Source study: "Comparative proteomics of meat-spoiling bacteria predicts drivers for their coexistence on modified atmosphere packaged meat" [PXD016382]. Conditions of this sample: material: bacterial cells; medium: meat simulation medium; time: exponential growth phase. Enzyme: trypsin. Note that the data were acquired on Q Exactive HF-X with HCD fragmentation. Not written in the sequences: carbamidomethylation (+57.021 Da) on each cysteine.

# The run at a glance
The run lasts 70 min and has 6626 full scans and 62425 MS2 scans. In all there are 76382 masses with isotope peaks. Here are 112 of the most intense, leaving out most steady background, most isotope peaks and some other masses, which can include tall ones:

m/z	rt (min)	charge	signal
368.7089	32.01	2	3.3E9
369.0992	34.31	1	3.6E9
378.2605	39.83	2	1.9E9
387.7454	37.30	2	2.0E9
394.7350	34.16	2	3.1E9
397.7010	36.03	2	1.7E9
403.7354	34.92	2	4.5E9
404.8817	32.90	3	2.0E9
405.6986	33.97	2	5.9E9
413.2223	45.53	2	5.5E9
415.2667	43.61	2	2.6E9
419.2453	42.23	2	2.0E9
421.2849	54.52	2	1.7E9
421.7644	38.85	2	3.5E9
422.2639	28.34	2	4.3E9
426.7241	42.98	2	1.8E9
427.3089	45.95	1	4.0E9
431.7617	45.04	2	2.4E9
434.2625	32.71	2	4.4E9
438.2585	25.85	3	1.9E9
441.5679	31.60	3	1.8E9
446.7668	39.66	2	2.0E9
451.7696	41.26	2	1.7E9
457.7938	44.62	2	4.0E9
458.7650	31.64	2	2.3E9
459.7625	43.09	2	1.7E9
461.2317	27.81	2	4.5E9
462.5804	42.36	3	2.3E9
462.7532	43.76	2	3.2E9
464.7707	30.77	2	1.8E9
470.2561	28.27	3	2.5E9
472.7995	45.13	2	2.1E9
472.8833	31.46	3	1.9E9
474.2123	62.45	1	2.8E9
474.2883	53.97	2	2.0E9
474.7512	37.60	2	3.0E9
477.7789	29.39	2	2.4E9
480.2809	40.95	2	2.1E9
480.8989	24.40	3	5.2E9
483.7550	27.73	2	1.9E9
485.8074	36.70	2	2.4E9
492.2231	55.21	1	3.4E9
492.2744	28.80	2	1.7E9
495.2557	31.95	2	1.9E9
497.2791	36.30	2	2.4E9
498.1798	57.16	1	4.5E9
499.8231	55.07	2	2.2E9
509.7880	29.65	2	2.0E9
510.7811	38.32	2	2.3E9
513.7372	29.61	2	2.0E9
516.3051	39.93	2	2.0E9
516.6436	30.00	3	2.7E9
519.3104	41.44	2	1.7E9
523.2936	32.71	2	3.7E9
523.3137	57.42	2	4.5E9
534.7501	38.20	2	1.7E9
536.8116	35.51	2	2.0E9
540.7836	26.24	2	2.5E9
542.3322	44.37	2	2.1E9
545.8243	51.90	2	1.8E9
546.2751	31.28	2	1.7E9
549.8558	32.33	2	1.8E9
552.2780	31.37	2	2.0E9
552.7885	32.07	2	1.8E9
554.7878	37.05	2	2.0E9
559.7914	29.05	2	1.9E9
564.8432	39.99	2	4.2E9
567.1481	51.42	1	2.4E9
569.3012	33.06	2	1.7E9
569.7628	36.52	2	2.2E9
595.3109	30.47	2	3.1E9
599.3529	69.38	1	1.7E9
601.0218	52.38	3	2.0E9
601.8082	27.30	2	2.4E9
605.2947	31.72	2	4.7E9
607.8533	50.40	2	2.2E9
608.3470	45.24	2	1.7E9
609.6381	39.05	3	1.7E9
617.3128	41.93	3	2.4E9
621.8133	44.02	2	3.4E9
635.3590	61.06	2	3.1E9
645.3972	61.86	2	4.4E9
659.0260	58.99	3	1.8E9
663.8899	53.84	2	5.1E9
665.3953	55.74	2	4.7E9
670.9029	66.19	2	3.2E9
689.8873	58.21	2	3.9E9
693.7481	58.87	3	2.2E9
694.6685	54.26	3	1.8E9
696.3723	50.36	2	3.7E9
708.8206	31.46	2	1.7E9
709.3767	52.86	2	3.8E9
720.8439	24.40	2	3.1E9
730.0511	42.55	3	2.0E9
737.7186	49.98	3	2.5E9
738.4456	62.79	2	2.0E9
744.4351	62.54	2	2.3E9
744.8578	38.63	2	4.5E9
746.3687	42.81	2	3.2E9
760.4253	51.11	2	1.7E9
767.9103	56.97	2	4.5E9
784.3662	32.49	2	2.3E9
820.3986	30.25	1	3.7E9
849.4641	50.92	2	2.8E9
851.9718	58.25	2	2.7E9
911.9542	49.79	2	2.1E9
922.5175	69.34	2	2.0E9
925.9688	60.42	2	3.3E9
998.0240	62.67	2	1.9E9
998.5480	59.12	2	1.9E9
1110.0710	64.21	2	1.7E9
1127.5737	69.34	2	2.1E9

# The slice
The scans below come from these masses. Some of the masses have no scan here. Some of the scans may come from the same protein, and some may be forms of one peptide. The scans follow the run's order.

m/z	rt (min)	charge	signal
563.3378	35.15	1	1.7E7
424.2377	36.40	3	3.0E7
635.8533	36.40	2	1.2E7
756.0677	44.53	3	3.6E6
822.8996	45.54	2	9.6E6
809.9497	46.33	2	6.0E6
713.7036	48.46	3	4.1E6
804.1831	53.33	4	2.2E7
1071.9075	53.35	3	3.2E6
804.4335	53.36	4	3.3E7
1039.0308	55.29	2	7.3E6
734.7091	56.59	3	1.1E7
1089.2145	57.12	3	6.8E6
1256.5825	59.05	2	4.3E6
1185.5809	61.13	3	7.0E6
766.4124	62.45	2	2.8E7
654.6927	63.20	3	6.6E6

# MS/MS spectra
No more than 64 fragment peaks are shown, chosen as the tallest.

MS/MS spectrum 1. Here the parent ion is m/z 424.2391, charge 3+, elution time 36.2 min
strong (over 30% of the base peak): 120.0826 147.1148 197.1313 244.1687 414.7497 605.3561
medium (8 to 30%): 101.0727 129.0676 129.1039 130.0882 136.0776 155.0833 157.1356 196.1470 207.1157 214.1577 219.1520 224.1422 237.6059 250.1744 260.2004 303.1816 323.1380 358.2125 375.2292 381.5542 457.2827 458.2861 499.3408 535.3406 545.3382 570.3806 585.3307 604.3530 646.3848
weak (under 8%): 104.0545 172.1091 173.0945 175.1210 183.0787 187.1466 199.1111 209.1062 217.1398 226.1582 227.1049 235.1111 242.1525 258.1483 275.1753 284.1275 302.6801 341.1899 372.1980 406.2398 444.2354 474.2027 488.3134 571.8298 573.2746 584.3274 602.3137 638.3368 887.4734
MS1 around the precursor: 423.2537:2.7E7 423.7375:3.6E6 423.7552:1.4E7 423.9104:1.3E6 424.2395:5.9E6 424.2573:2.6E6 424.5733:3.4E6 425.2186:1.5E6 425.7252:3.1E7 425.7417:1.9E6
Ions assigned:
mz,ion
147.1148,y1 +K
887.4734,y7
444.2354,y7^2
129.1039,y1-H2O
130.0882,y1-NH3
258.1483,y2-H2O
157.1356,a2
136.0776,immonium Y
Candidates, best first:
1) ALQAPTHLYEK	0.60
Source protein: NH(3)-dependent NAD(+) synthetase (nadE, A0AAW9K926), if the peptide is right

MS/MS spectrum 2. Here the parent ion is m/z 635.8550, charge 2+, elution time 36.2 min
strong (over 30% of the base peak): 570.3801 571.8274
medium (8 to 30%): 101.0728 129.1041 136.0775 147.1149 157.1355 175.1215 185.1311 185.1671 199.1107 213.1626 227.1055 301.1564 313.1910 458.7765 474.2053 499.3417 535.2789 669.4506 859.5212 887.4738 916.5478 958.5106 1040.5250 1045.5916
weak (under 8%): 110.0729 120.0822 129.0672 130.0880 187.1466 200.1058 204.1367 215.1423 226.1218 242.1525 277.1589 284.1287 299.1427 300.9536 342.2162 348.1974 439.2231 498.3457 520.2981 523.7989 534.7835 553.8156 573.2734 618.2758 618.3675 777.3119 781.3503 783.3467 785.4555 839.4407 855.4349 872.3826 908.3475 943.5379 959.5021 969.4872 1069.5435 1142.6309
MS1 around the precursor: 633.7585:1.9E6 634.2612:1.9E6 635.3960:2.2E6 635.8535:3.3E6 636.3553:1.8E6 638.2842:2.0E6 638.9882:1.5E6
Ions assigned:
mz,ion
147.1149,y1 +K
439.2231,y3 +YE
887.4738,y7
958.5106,y8 +A
185.1311,b2 +AL
313.1910,b3 +Q
129.1041,y1-H2O
130.0880,y1-NH3
535.2789,y4-NH3
1069.5435,y9-NH3
534.7835,y9-H2O^2
157.1355,a2
101.0728,immonium Q
110.0729,immonium H
136.0775,immonium Y
Candidates, best first:
1) ALQAPTHLYEK	0.99
Source protein: NH(3)-dependent NAD(+) synthetase (nadE, A0AAW9K926)

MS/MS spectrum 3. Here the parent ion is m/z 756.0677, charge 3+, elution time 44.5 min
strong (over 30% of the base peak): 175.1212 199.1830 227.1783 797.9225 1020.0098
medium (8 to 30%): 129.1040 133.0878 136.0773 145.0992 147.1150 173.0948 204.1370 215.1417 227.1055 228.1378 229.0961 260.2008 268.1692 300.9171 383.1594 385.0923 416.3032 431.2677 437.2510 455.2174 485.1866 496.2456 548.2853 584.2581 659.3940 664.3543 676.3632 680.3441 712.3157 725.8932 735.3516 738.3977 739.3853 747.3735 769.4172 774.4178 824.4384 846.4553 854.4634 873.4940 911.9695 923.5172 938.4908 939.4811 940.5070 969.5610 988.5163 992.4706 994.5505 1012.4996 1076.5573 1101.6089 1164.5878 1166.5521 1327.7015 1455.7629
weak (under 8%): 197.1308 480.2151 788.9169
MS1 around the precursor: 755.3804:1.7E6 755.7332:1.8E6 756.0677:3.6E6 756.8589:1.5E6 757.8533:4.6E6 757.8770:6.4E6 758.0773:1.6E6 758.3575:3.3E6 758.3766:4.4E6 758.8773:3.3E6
Ions assigned:
mz,ion
147.1150,y1 +K
416.3032,y3 +IR
659.3940,y5 +NE
774.4178,y6 +D
873.4940,y7 +V
437.2510,y7^2
988.5163,y8 +D
1101.6089,y9 +I
1327.7015,y11 +PE
664.3543,y11^2
1455.7629,y12 +Q
846.4553,y14^2 +HV
911.9695,y15^2 +M
1020.0098,y17^2 +SE
680.3441,y17^3
1076.5573,y18^2 +I
227.1783,b2 +II
938.4908,b8
1164.5878,b10 +PE
129.1040,y1-H2O
769.4172,y13-NH3^2
199.1830,a2
455.2174,internal PEID
485.1866,internal SEMH
Candidates, best first:
1) IISEMHVQPEIDVDNEIRK selected as M+1	0.99
Source protein: NH(3)-dependent NAD(+) synthetase (nadE, A0AAW9K926)

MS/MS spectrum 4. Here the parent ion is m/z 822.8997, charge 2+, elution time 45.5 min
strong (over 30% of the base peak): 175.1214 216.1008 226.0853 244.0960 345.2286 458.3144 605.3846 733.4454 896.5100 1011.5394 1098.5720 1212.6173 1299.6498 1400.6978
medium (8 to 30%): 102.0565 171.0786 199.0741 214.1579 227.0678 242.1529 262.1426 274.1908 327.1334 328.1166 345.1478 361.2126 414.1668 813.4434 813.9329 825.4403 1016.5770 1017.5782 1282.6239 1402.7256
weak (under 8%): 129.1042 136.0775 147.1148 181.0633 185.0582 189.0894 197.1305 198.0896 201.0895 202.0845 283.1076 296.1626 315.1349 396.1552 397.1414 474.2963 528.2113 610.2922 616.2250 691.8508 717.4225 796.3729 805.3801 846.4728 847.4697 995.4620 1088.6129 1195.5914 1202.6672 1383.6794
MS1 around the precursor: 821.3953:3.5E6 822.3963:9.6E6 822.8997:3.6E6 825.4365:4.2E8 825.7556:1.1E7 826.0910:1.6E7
Ions assigned:
mz,ion
175.1214,y1 +R
274.1908,y2 +V
345.2286,y3 +A
458.3144,y4 +I
605.3846,y5 +F
733.4454,y6 +Q
896.5100,y7 +Y
1011.5394,y8 +D
1098.5720,y9 +S
1212.6173,y10 +N
1299.6498,y11 +S
1400.6978,y12 +T
244.0960,b2 +NE
345.1478,b3 +T
1195.5914,y10-NH3
1282.6239,y11-NH3
1383.6794,y12-NH3
691.8508,y12-H2O^2
226.0853,b2-H2O
227.0678,b2-NH3
327.1334,b3-H2O
328.1166,b3-NH3
414.1668,b4-H2O
528.2113,b5-H2O
616.2250,b6-NH3
216.1008,a2
171.0786,internal TS-H2O
189.0894,internal TS
202.0845,internal SN
102.0565,immonium E
136.0775,immonium Y
Candidates, best first:
1) NETSNSDYQFIAVR selected as M+1	0.99
Source protein: NH(3)-dependent NAD(+) synthetase (nadE, A0AAW9K926)

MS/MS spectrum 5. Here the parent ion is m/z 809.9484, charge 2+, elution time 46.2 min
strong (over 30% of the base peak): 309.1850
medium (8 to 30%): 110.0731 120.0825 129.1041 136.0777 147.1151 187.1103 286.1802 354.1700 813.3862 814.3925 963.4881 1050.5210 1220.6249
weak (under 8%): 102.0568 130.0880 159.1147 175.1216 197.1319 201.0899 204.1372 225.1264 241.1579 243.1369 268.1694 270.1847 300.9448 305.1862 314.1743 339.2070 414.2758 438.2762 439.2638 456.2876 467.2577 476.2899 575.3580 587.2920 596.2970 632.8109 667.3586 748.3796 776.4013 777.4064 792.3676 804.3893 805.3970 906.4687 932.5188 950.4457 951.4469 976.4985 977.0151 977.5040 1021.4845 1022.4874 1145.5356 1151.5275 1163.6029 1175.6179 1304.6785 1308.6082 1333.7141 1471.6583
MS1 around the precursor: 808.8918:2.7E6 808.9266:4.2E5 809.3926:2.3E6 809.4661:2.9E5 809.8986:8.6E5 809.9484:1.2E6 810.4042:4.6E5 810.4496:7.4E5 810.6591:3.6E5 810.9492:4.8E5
Ions assigned:
mz,ion
147.1151,y1 +K
204.1372,y2 +G
305.1862,y3 +T
906.4687,y9
963.4881,y10 +G
1050.5210,y11 +S
1163.6029,y12 +I
1220.6249,y13 +G
1333.7141,y14 +L
667.3586,y14^2
187.1103,b2 +SV
286.1802,b3 +V
456.2876,b5 +LG
129.1041,y1-H2O
130.0880,y1-NH3
268.1694,b3-H2O
438.2762,b5-H2O
159.1147,a2
270.1847,internal VLG
Candidates, best first:
1) SVVLGISGGQDSTLTGK	0.99
Source protein: NH(3)-dependent NAD(+) synthetase (nadE, A0AAW9K926)

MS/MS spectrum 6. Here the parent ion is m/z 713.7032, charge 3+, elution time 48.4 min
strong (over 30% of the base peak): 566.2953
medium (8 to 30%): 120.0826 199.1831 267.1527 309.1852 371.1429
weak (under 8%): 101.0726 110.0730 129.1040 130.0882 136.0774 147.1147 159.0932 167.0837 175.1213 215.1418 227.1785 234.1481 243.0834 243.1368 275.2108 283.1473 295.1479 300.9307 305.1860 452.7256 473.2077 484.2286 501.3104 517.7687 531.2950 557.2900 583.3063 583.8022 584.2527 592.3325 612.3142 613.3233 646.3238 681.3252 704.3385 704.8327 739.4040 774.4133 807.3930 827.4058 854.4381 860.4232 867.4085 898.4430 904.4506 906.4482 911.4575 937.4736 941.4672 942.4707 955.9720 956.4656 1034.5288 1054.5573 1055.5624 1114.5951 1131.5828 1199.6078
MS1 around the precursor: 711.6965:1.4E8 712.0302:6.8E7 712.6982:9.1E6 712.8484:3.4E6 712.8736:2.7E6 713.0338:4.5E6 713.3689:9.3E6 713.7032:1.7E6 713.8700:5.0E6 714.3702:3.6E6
Ions assigned:
mz,ion
175.1213,y1 +R
531.2950,y4 +NEI
646.3238,y5 +D
860.4232,y7 +DV
1199.6078,y10 +PEI
227.1785,b2 +II
199.1831,a2
101.0726,immonium Q
110.0730,immonium H
Candidates, best first:
1) IISEMHVQPEIDVDNEIR selected as M+2	0.80
Source protein: NH(3)-dependent NAD(+) synthetase (nadE, A0AAW9K926), if the peptide is right

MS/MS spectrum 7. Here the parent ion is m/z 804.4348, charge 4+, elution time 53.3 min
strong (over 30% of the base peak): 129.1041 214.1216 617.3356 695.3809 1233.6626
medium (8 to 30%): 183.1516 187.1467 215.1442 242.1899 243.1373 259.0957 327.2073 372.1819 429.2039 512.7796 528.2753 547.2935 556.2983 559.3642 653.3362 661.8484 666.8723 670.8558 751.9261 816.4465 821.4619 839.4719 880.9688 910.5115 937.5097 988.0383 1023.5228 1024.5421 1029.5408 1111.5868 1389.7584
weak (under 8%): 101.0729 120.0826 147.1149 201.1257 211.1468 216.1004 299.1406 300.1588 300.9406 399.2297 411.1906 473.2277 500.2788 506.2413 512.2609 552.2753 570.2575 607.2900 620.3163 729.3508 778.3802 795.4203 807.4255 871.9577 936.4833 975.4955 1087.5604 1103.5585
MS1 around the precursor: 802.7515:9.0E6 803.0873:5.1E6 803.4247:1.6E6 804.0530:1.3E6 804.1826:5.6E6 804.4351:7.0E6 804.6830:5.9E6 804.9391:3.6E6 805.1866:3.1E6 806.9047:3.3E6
Ions assigned:
mz,ion
147.1149,y1 +K
559.3642,y5
821.4619,y7 +FD
936.4833,y8 +D
1023.5228,y9 +S
512.2609,y9^2
1233.6626,y11 +PI
617.3356,y11^2
666.8723,y12^2 +V
1389.7584,y13 +G
695.3809,y13^2
751.9261,y14^2 +I
816.4465,y15^2 +E
880.9688,y16^2 +E
937.5097,y17^2 +L
988.0383,y18^2 +T
214.1216,b2 +VN
327.2073,b3 +I
839.4719,b8
910.5115,b9 +A
512.7796,b10^2 +N
1111.5868,b11 +S
556.2983,b11^2
670.8558,b13^2 +QT
129.1041,y1-H2O
242.1899,y2-H2O
871.9577,y16-H2O^2
547.2935,b11-H2O^2
661.8484,b13-H2O^2
183.1516,internal PI-CO
187.1467,internal TL-CO
201.1257,internal IS
211.1468,internal PI
215.1442,internal TL
216.1004,internal SQ
243.1373,internal LE
259.0957,internal EE
300.1588,internal EIG
372.1819,internal LEE
399.2297,internal EIGV
429.2039,internal EEIG
473.2277,internal TLEE
570.2575,internal PATDAN
101.0729,immonium Q
120.0826,immonium F
Candidates, best first:
1) VNIKPATDANSQTLEEIGVPISDFDKGNIK selected as M+1	0.99
Source protein: NH(3)-dependent NAD(+) synthetase (nadE, A0AAW9K926)

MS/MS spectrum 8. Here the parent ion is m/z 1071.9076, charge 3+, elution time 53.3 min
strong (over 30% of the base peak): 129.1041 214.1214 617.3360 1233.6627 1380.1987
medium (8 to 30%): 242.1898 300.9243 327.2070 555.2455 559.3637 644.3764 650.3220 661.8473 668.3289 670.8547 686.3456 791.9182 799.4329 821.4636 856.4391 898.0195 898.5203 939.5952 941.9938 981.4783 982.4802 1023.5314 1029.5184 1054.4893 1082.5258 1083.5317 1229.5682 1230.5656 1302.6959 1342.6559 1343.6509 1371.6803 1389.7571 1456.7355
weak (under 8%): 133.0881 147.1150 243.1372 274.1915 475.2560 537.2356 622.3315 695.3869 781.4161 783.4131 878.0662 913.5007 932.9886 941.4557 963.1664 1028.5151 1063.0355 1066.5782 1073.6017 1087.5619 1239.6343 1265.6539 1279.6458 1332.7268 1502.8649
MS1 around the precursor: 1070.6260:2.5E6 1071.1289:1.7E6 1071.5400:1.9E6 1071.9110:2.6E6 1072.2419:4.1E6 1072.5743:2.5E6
Ions assigned:
mz,ion
147.1150,y1 +K
559.3637,y5
821.4636,y7 +FD
1023.5314,y9 +SD
1233.6627,y11 +PI
617.3360,y11^2
1332.7268,y12 +V
1389.7571,y13 +G
695.3869,y13^2
1380.1987,y26^2
214.1214,b2 +VN
327.2070,b3 +I
670.8547,b13^2
791.9182,b15^2 +LE
856.4391,b16^2 +E
129.1041,y1-H2O
242.1898,y2-H2O
661.8473,b13-H2O^2
932.9886,b18-NH3^2
243.1372,internal LE
Candidates, best first:
1) VNIKPATDANSQTLEEIGVPISDFDKGNIK	0.90
Source protein: NH(3)-dependent NAD(+) synthetase (nadE, A0AAW9K926)

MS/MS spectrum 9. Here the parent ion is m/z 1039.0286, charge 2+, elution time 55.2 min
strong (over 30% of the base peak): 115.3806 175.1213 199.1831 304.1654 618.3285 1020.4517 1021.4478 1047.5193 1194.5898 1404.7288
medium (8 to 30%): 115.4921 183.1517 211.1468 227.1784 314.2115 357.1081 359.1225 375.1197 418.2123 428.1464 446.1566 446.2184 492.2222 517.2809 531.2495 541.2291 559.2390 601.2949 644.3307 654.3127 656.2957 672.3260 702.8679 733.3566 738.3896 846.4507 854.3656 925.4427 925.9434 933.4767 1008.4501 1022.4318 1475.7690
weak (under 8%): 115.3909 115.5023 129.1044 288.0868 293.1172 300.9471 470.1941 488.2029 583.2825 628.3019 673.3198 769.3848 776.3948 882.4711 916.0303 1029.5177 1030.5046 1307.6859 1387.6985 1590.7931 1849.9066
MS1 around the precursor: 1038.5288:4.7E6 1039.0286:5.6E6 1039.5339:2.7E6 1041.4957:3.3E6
Ions assigned: none made
Candidates, best first: no peptide assigned

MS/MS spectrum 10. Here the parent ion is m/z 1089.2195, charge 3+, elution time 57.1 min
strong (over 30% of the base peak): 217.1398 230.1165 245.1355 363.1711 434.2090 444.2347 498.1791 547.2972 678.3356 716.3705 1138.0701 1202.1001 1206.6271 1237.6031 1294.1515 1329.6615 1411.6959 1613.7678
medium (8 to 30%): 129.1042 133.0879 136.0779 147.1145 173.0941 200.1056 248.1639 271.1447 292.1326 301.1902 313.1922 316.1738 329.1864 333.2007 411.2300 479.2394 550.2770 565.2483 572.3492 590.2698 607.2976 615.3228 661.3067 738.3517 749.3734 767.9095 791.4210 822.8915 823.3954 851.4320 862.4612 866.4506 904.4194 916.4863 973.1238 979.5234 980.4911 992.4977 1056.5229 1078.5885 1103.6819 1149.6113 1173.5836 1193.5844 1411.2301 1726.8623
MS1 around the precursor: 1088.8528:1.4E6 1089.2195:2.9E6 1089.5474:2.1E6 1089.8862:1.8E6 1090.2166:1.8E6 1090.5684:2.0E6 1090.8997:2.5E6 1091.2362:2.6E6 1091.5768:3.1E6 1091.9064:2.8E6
Ions assigned:
mz,ion
147.1145,y1 +K
248.1639,y2 +T
411.2300,y3 +Y
615.3228,y5 +GF
716.3705,y6 +T
916.4863,y8 +SI
1613.7678,y15
1726.8623,y16 +L
992.4977,y19^2 +GTV
1056.5229,y20^2 +Q
1138.0701,y21^2 +Y
1173.5836,y22^2 +A
1202.1001,y23^2 +G
1237.6031,y24^2 +A
1294.1515,y25^2 +I
1329.6615,y26^2 +A
1411.2301,y27^2 +Y
245.1355,b2 +MI
316.1738,b3 +A
444.2347,b4 +Q
607.2976,b5 +Y
678.3356,b6 +A
791.4210,b7 +I
862.4612,b8 +A
129.1042,y1-H2O
271.1447,y4-NH3^2
550.2770,y10-NH3^2
1193.5844,y23-NH3^2
590.2698,b5-NH3
661.3067,b6-NH3
217.1398,a2
200.1056,internal AQ
292.1326,internal QY
313.1922,internal IAQ
363.1711,internal AQY
434.2090,internal AQYA
136.0779,immonium Y
Candidates, best first:
1) MIAQYAIAGAYQGTVLGTDHSAESITGFYTK selected as M+1	0.99
Source protein: NH(3)-dependent NAD(+) synthetase (nadE, A0AAW9K926)

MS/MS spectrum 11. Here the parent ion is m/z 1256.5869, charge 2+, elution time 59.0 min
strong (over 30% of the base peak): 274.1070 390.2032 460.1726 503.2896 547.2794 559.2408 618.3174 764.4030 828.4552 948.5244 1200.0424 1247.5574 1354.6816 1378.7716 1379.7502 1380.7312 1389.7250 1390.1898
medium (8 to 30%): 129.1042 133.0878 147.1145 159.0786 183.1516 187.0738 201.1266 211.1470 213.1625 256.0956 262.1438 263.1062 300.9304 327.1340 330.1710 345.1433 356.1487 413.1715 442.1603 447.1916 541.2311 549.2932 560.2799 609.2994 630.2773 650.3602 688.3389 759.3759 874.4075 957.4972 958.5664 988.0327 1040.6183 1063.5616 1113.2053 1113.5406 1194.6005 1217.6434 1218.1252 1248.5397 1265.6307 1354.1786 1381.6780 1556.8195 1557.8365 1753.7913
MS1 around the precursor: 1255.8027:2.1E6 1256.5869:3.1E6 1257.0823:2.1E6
Ions assigned:
mz,ion
147.1145,y1 +K
262.1438,y2 +D
390.2032,y4 +GA
503.2896,y5 +I
650.3602,y6 +F
764.4030,y7 +N
948.5244,y9 +AI
1063.5616,y10 +D
1194.6005,y11 +M
1265.6307,y12 +A
1753.7913,y16
1200.0424,y22^2
211.1470,b2 +LP
560.2799,b5 +YGE
688.3389,b6 +Q
759.3759,b7 +A
874.4075,b8 +D
129.1042,y1-H2O
183.1516,a2
447.1916,internal PYGE
Candidates, best first:
1) LPYGEQADEEDAMDAINFIGADK	0.99
Source protein: NH(3)-dependent NAD(+) synthetase (nadE, A0AAW9K926)

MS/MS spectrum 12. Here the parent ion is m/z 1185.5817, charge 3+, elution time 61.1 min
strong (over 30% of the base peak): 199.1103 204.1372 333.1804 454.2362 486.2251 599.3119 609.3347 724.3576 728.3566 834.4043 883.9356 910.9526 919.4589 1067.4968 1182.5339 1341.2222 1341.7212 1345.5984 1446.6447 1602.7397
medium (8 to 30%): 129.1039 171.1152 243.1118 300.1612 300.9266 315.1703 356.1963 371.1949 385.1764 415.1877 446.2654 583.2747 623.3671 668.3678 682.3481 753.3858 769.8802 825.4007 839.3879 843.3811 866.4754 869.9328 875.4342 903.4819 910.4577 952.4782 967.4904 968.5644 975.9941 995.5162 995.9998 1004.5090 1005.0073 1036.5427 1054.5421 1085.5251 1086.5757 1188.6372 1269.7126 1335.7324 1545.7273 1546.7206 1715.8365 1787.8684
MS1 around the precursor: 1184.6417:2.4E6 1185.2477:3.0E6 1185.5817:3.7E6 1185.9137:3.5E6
Ions assigned:
mz,ion
204.1372,y2 +GK
333.1804,y3 +E
446.2654,y4 +L
609.3347,y5 +Y
724.3576,y6 +D
839.3879,y7 +D
952.4782,y8 +L
1067.4968,y9 +D
1182.5339,y10 +D
1345.5984,y11 +Y
1446.6447,y12 +T
1602.7397,y14 +GV
1715.8365,y15 +L
199.1103,b2 +TP
300.1612,b3 +T
371.1949,b4 +A
486.2251,b5 +D
599.3119,b6 +L
728.3566,b7 +E
843.3811,b8 +D
1085.5251,b10 +NK
769.8802,b15^2
834.4043,b16^2 +E
883.9356,b17^2 +V
919.4589,b18^2 +A
975.9941,b19^2 +L
1004.5090,b20^2 +G
129.1039,y1-H2O
315.1703,y3-H2O
583.2747,b11-NH3^2
825.4007,b16-H2O^2
875.4342,b17-NH3^2
910.4577,b18-H2O^2
910.9526,b18-NH3^2
967.4904,b19-NH3^2
995.5162,b20-H2O^2
995.9998,b20-NH3^2
1545.7273,b29-NH3^2
171.1152,a2
385.1764,internal PTAD
415.1877,internal ADEV
454.2362,internal PGLAD
1005.0073,b20^2 13C
Candidates, best first:
1) TPTADLEDNKPGLADEVALGVTYDDLDDYLEGK selected as M+2	0.98
Source protein: NH(3)-dependent NAD(+) synthetase (nadE, A0AAW9K926)

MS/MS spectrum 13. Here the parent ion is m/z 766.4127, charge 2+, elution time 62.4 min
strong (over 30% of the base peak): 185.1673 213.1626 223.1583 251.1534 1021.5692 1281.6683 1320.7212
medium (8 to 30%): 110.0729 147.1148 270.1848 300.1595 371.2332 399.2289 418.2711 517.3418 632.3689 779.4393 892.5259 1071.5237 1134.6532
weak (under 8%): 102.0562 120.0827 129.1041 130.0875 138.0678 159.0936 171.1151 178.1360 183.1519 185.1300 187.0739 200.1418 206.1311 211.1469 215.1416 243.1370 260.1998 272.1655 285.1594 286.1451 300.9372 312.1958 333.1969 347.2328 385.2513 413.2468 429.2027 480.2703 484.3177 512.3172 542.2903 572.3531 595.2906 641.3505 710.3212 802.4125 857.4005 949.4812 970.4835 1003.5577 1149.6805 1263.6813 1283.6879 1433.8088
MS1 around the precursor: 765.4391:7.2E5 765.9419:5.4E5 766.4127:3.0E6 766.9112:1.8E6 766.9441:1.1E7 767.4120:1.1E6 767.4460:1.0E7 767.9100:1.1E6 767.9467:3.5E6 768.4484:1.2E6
Ions assigned:
mz,ion
147.1148,y1 +K
333.1969,y2 +W
480.2703,y3 +F
595.2906,y4 +D
710.3212,y5 +D
857.4005,y6 +F
429.2027,y6^2
970.4835,y7 +I
1071.5237,y8 +T
1281.6683,y10 +PI
641.3505,y10^2
251.1534,b2 +HL
129.1041,y1-H2O
130.0875,y1-NH3
1263.6813,y10-H2O
223.1583,a2
312.1958,internal PIT
572.3531,internal PITIF
110.0729,immonium H
120.0827,immonium F
159.0936,immonium W
Candidates, best first:
1) HLPITIFDDFWK	0.99
Source protein: NH(3)-dependent NAD(+) synthetase (nadE, A0AAW9K926)
Probably co-isolated: VLGEIELFDVASIK, charge 2, m/z 766.94; its peaks: b2 213.1626, y2 260.1998, b3 270.1848, y3 347.2328, b4 399.2289, y4 418.2711, b5 512.3172, y5 517.3418, y6 632.3689, y7 779.4393, y8 892.5259, y9 1021.5692, y10 1134.6532, y12 1320.7212, y13 1433.8088

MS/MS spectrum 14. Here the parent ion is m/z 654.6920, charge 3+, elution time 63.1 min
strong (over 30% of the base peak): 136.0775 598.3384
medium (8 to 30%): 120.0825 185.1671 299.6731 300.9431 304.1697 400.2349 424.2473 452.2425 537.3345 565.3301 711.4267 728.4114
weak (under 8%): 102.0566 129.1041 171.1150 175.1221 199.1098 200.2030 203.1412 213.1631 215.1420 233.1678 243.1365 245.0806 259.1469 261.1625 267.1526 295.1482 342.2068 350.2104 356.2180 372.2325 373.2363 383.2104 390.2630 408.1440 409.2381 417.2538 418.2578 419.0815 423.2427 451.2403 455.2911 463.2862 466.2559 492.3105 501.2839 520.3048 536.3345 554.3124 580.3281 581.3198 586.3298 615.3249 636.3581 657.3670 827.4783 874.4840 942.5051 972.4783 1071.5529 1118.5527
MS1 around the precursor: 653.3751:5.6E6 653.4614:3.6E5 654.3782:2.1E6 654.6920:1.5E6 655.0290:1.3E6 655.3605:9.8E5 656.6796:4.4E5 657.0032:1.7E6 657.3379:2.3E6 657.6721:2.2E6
Ions assigned: none made
Candidates, best first: not identified

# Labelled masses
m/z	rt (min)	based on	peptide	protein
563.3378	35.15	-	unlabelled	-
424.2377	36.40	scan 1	ALQAPTHLYEK (uncertain)	nadE, if the peptide is right
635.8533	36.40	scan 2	ALQAPTHLYEK	nadE
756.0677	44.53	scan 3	IISEMHVQPEIDVDNEIRK selected as M+1	nadE
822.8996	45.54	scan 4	NETSNSDYQFIAVR selected as M+1	nadE
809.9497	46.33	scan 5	SVVLGISGGQDSTLTGK	nadE
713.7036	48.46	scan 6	IISEMHVQPEIDVDNEIR selected as M+2 (uncertain)	nadE, if the peptide is right
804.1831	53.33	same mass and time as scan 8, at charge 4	VNIKPATDANSQTLEEIGVPISDFDKGNIK	nadE
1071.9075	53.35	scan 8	VNIKPATDANSQTLEEIGVPISDFDKGNIK	nadE
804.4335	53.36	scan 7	VNIKPATDANSQTLEEIGVPISDFDKGNIK selected as M+1	nadE
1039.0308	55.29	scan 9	unlabelled	-
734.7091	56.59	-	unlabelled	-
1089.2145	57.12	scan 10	MIAQYAIAGAYQGTVLGTDHSAESITGFYTK selected as M+1	nadE
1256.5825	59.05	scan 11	LPYGEQADEEDAMDAINFIGADK	nadE
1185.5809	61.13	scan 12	TPTADLEDNKPGLADEVALGVTYDDLDDYLEGK selected as M+2	nadE
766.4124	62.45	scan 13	HLPITIFDDFWK	nadE
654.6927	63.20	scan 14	unlabelled	-

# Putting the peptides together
- Scans 2, 3, 4, 5, 7, 8, 10, 11, 12 and 13: 9 peptides of NH(3)-dependent NAD(+) synthetase (nadE, A0AAW9K926). These scans cover residues 8-26, 43-59, 70-106, 110-139, 144-174, 199-242 and 264-275 of its 275 residues. Scans 1 and 6 may belong here too.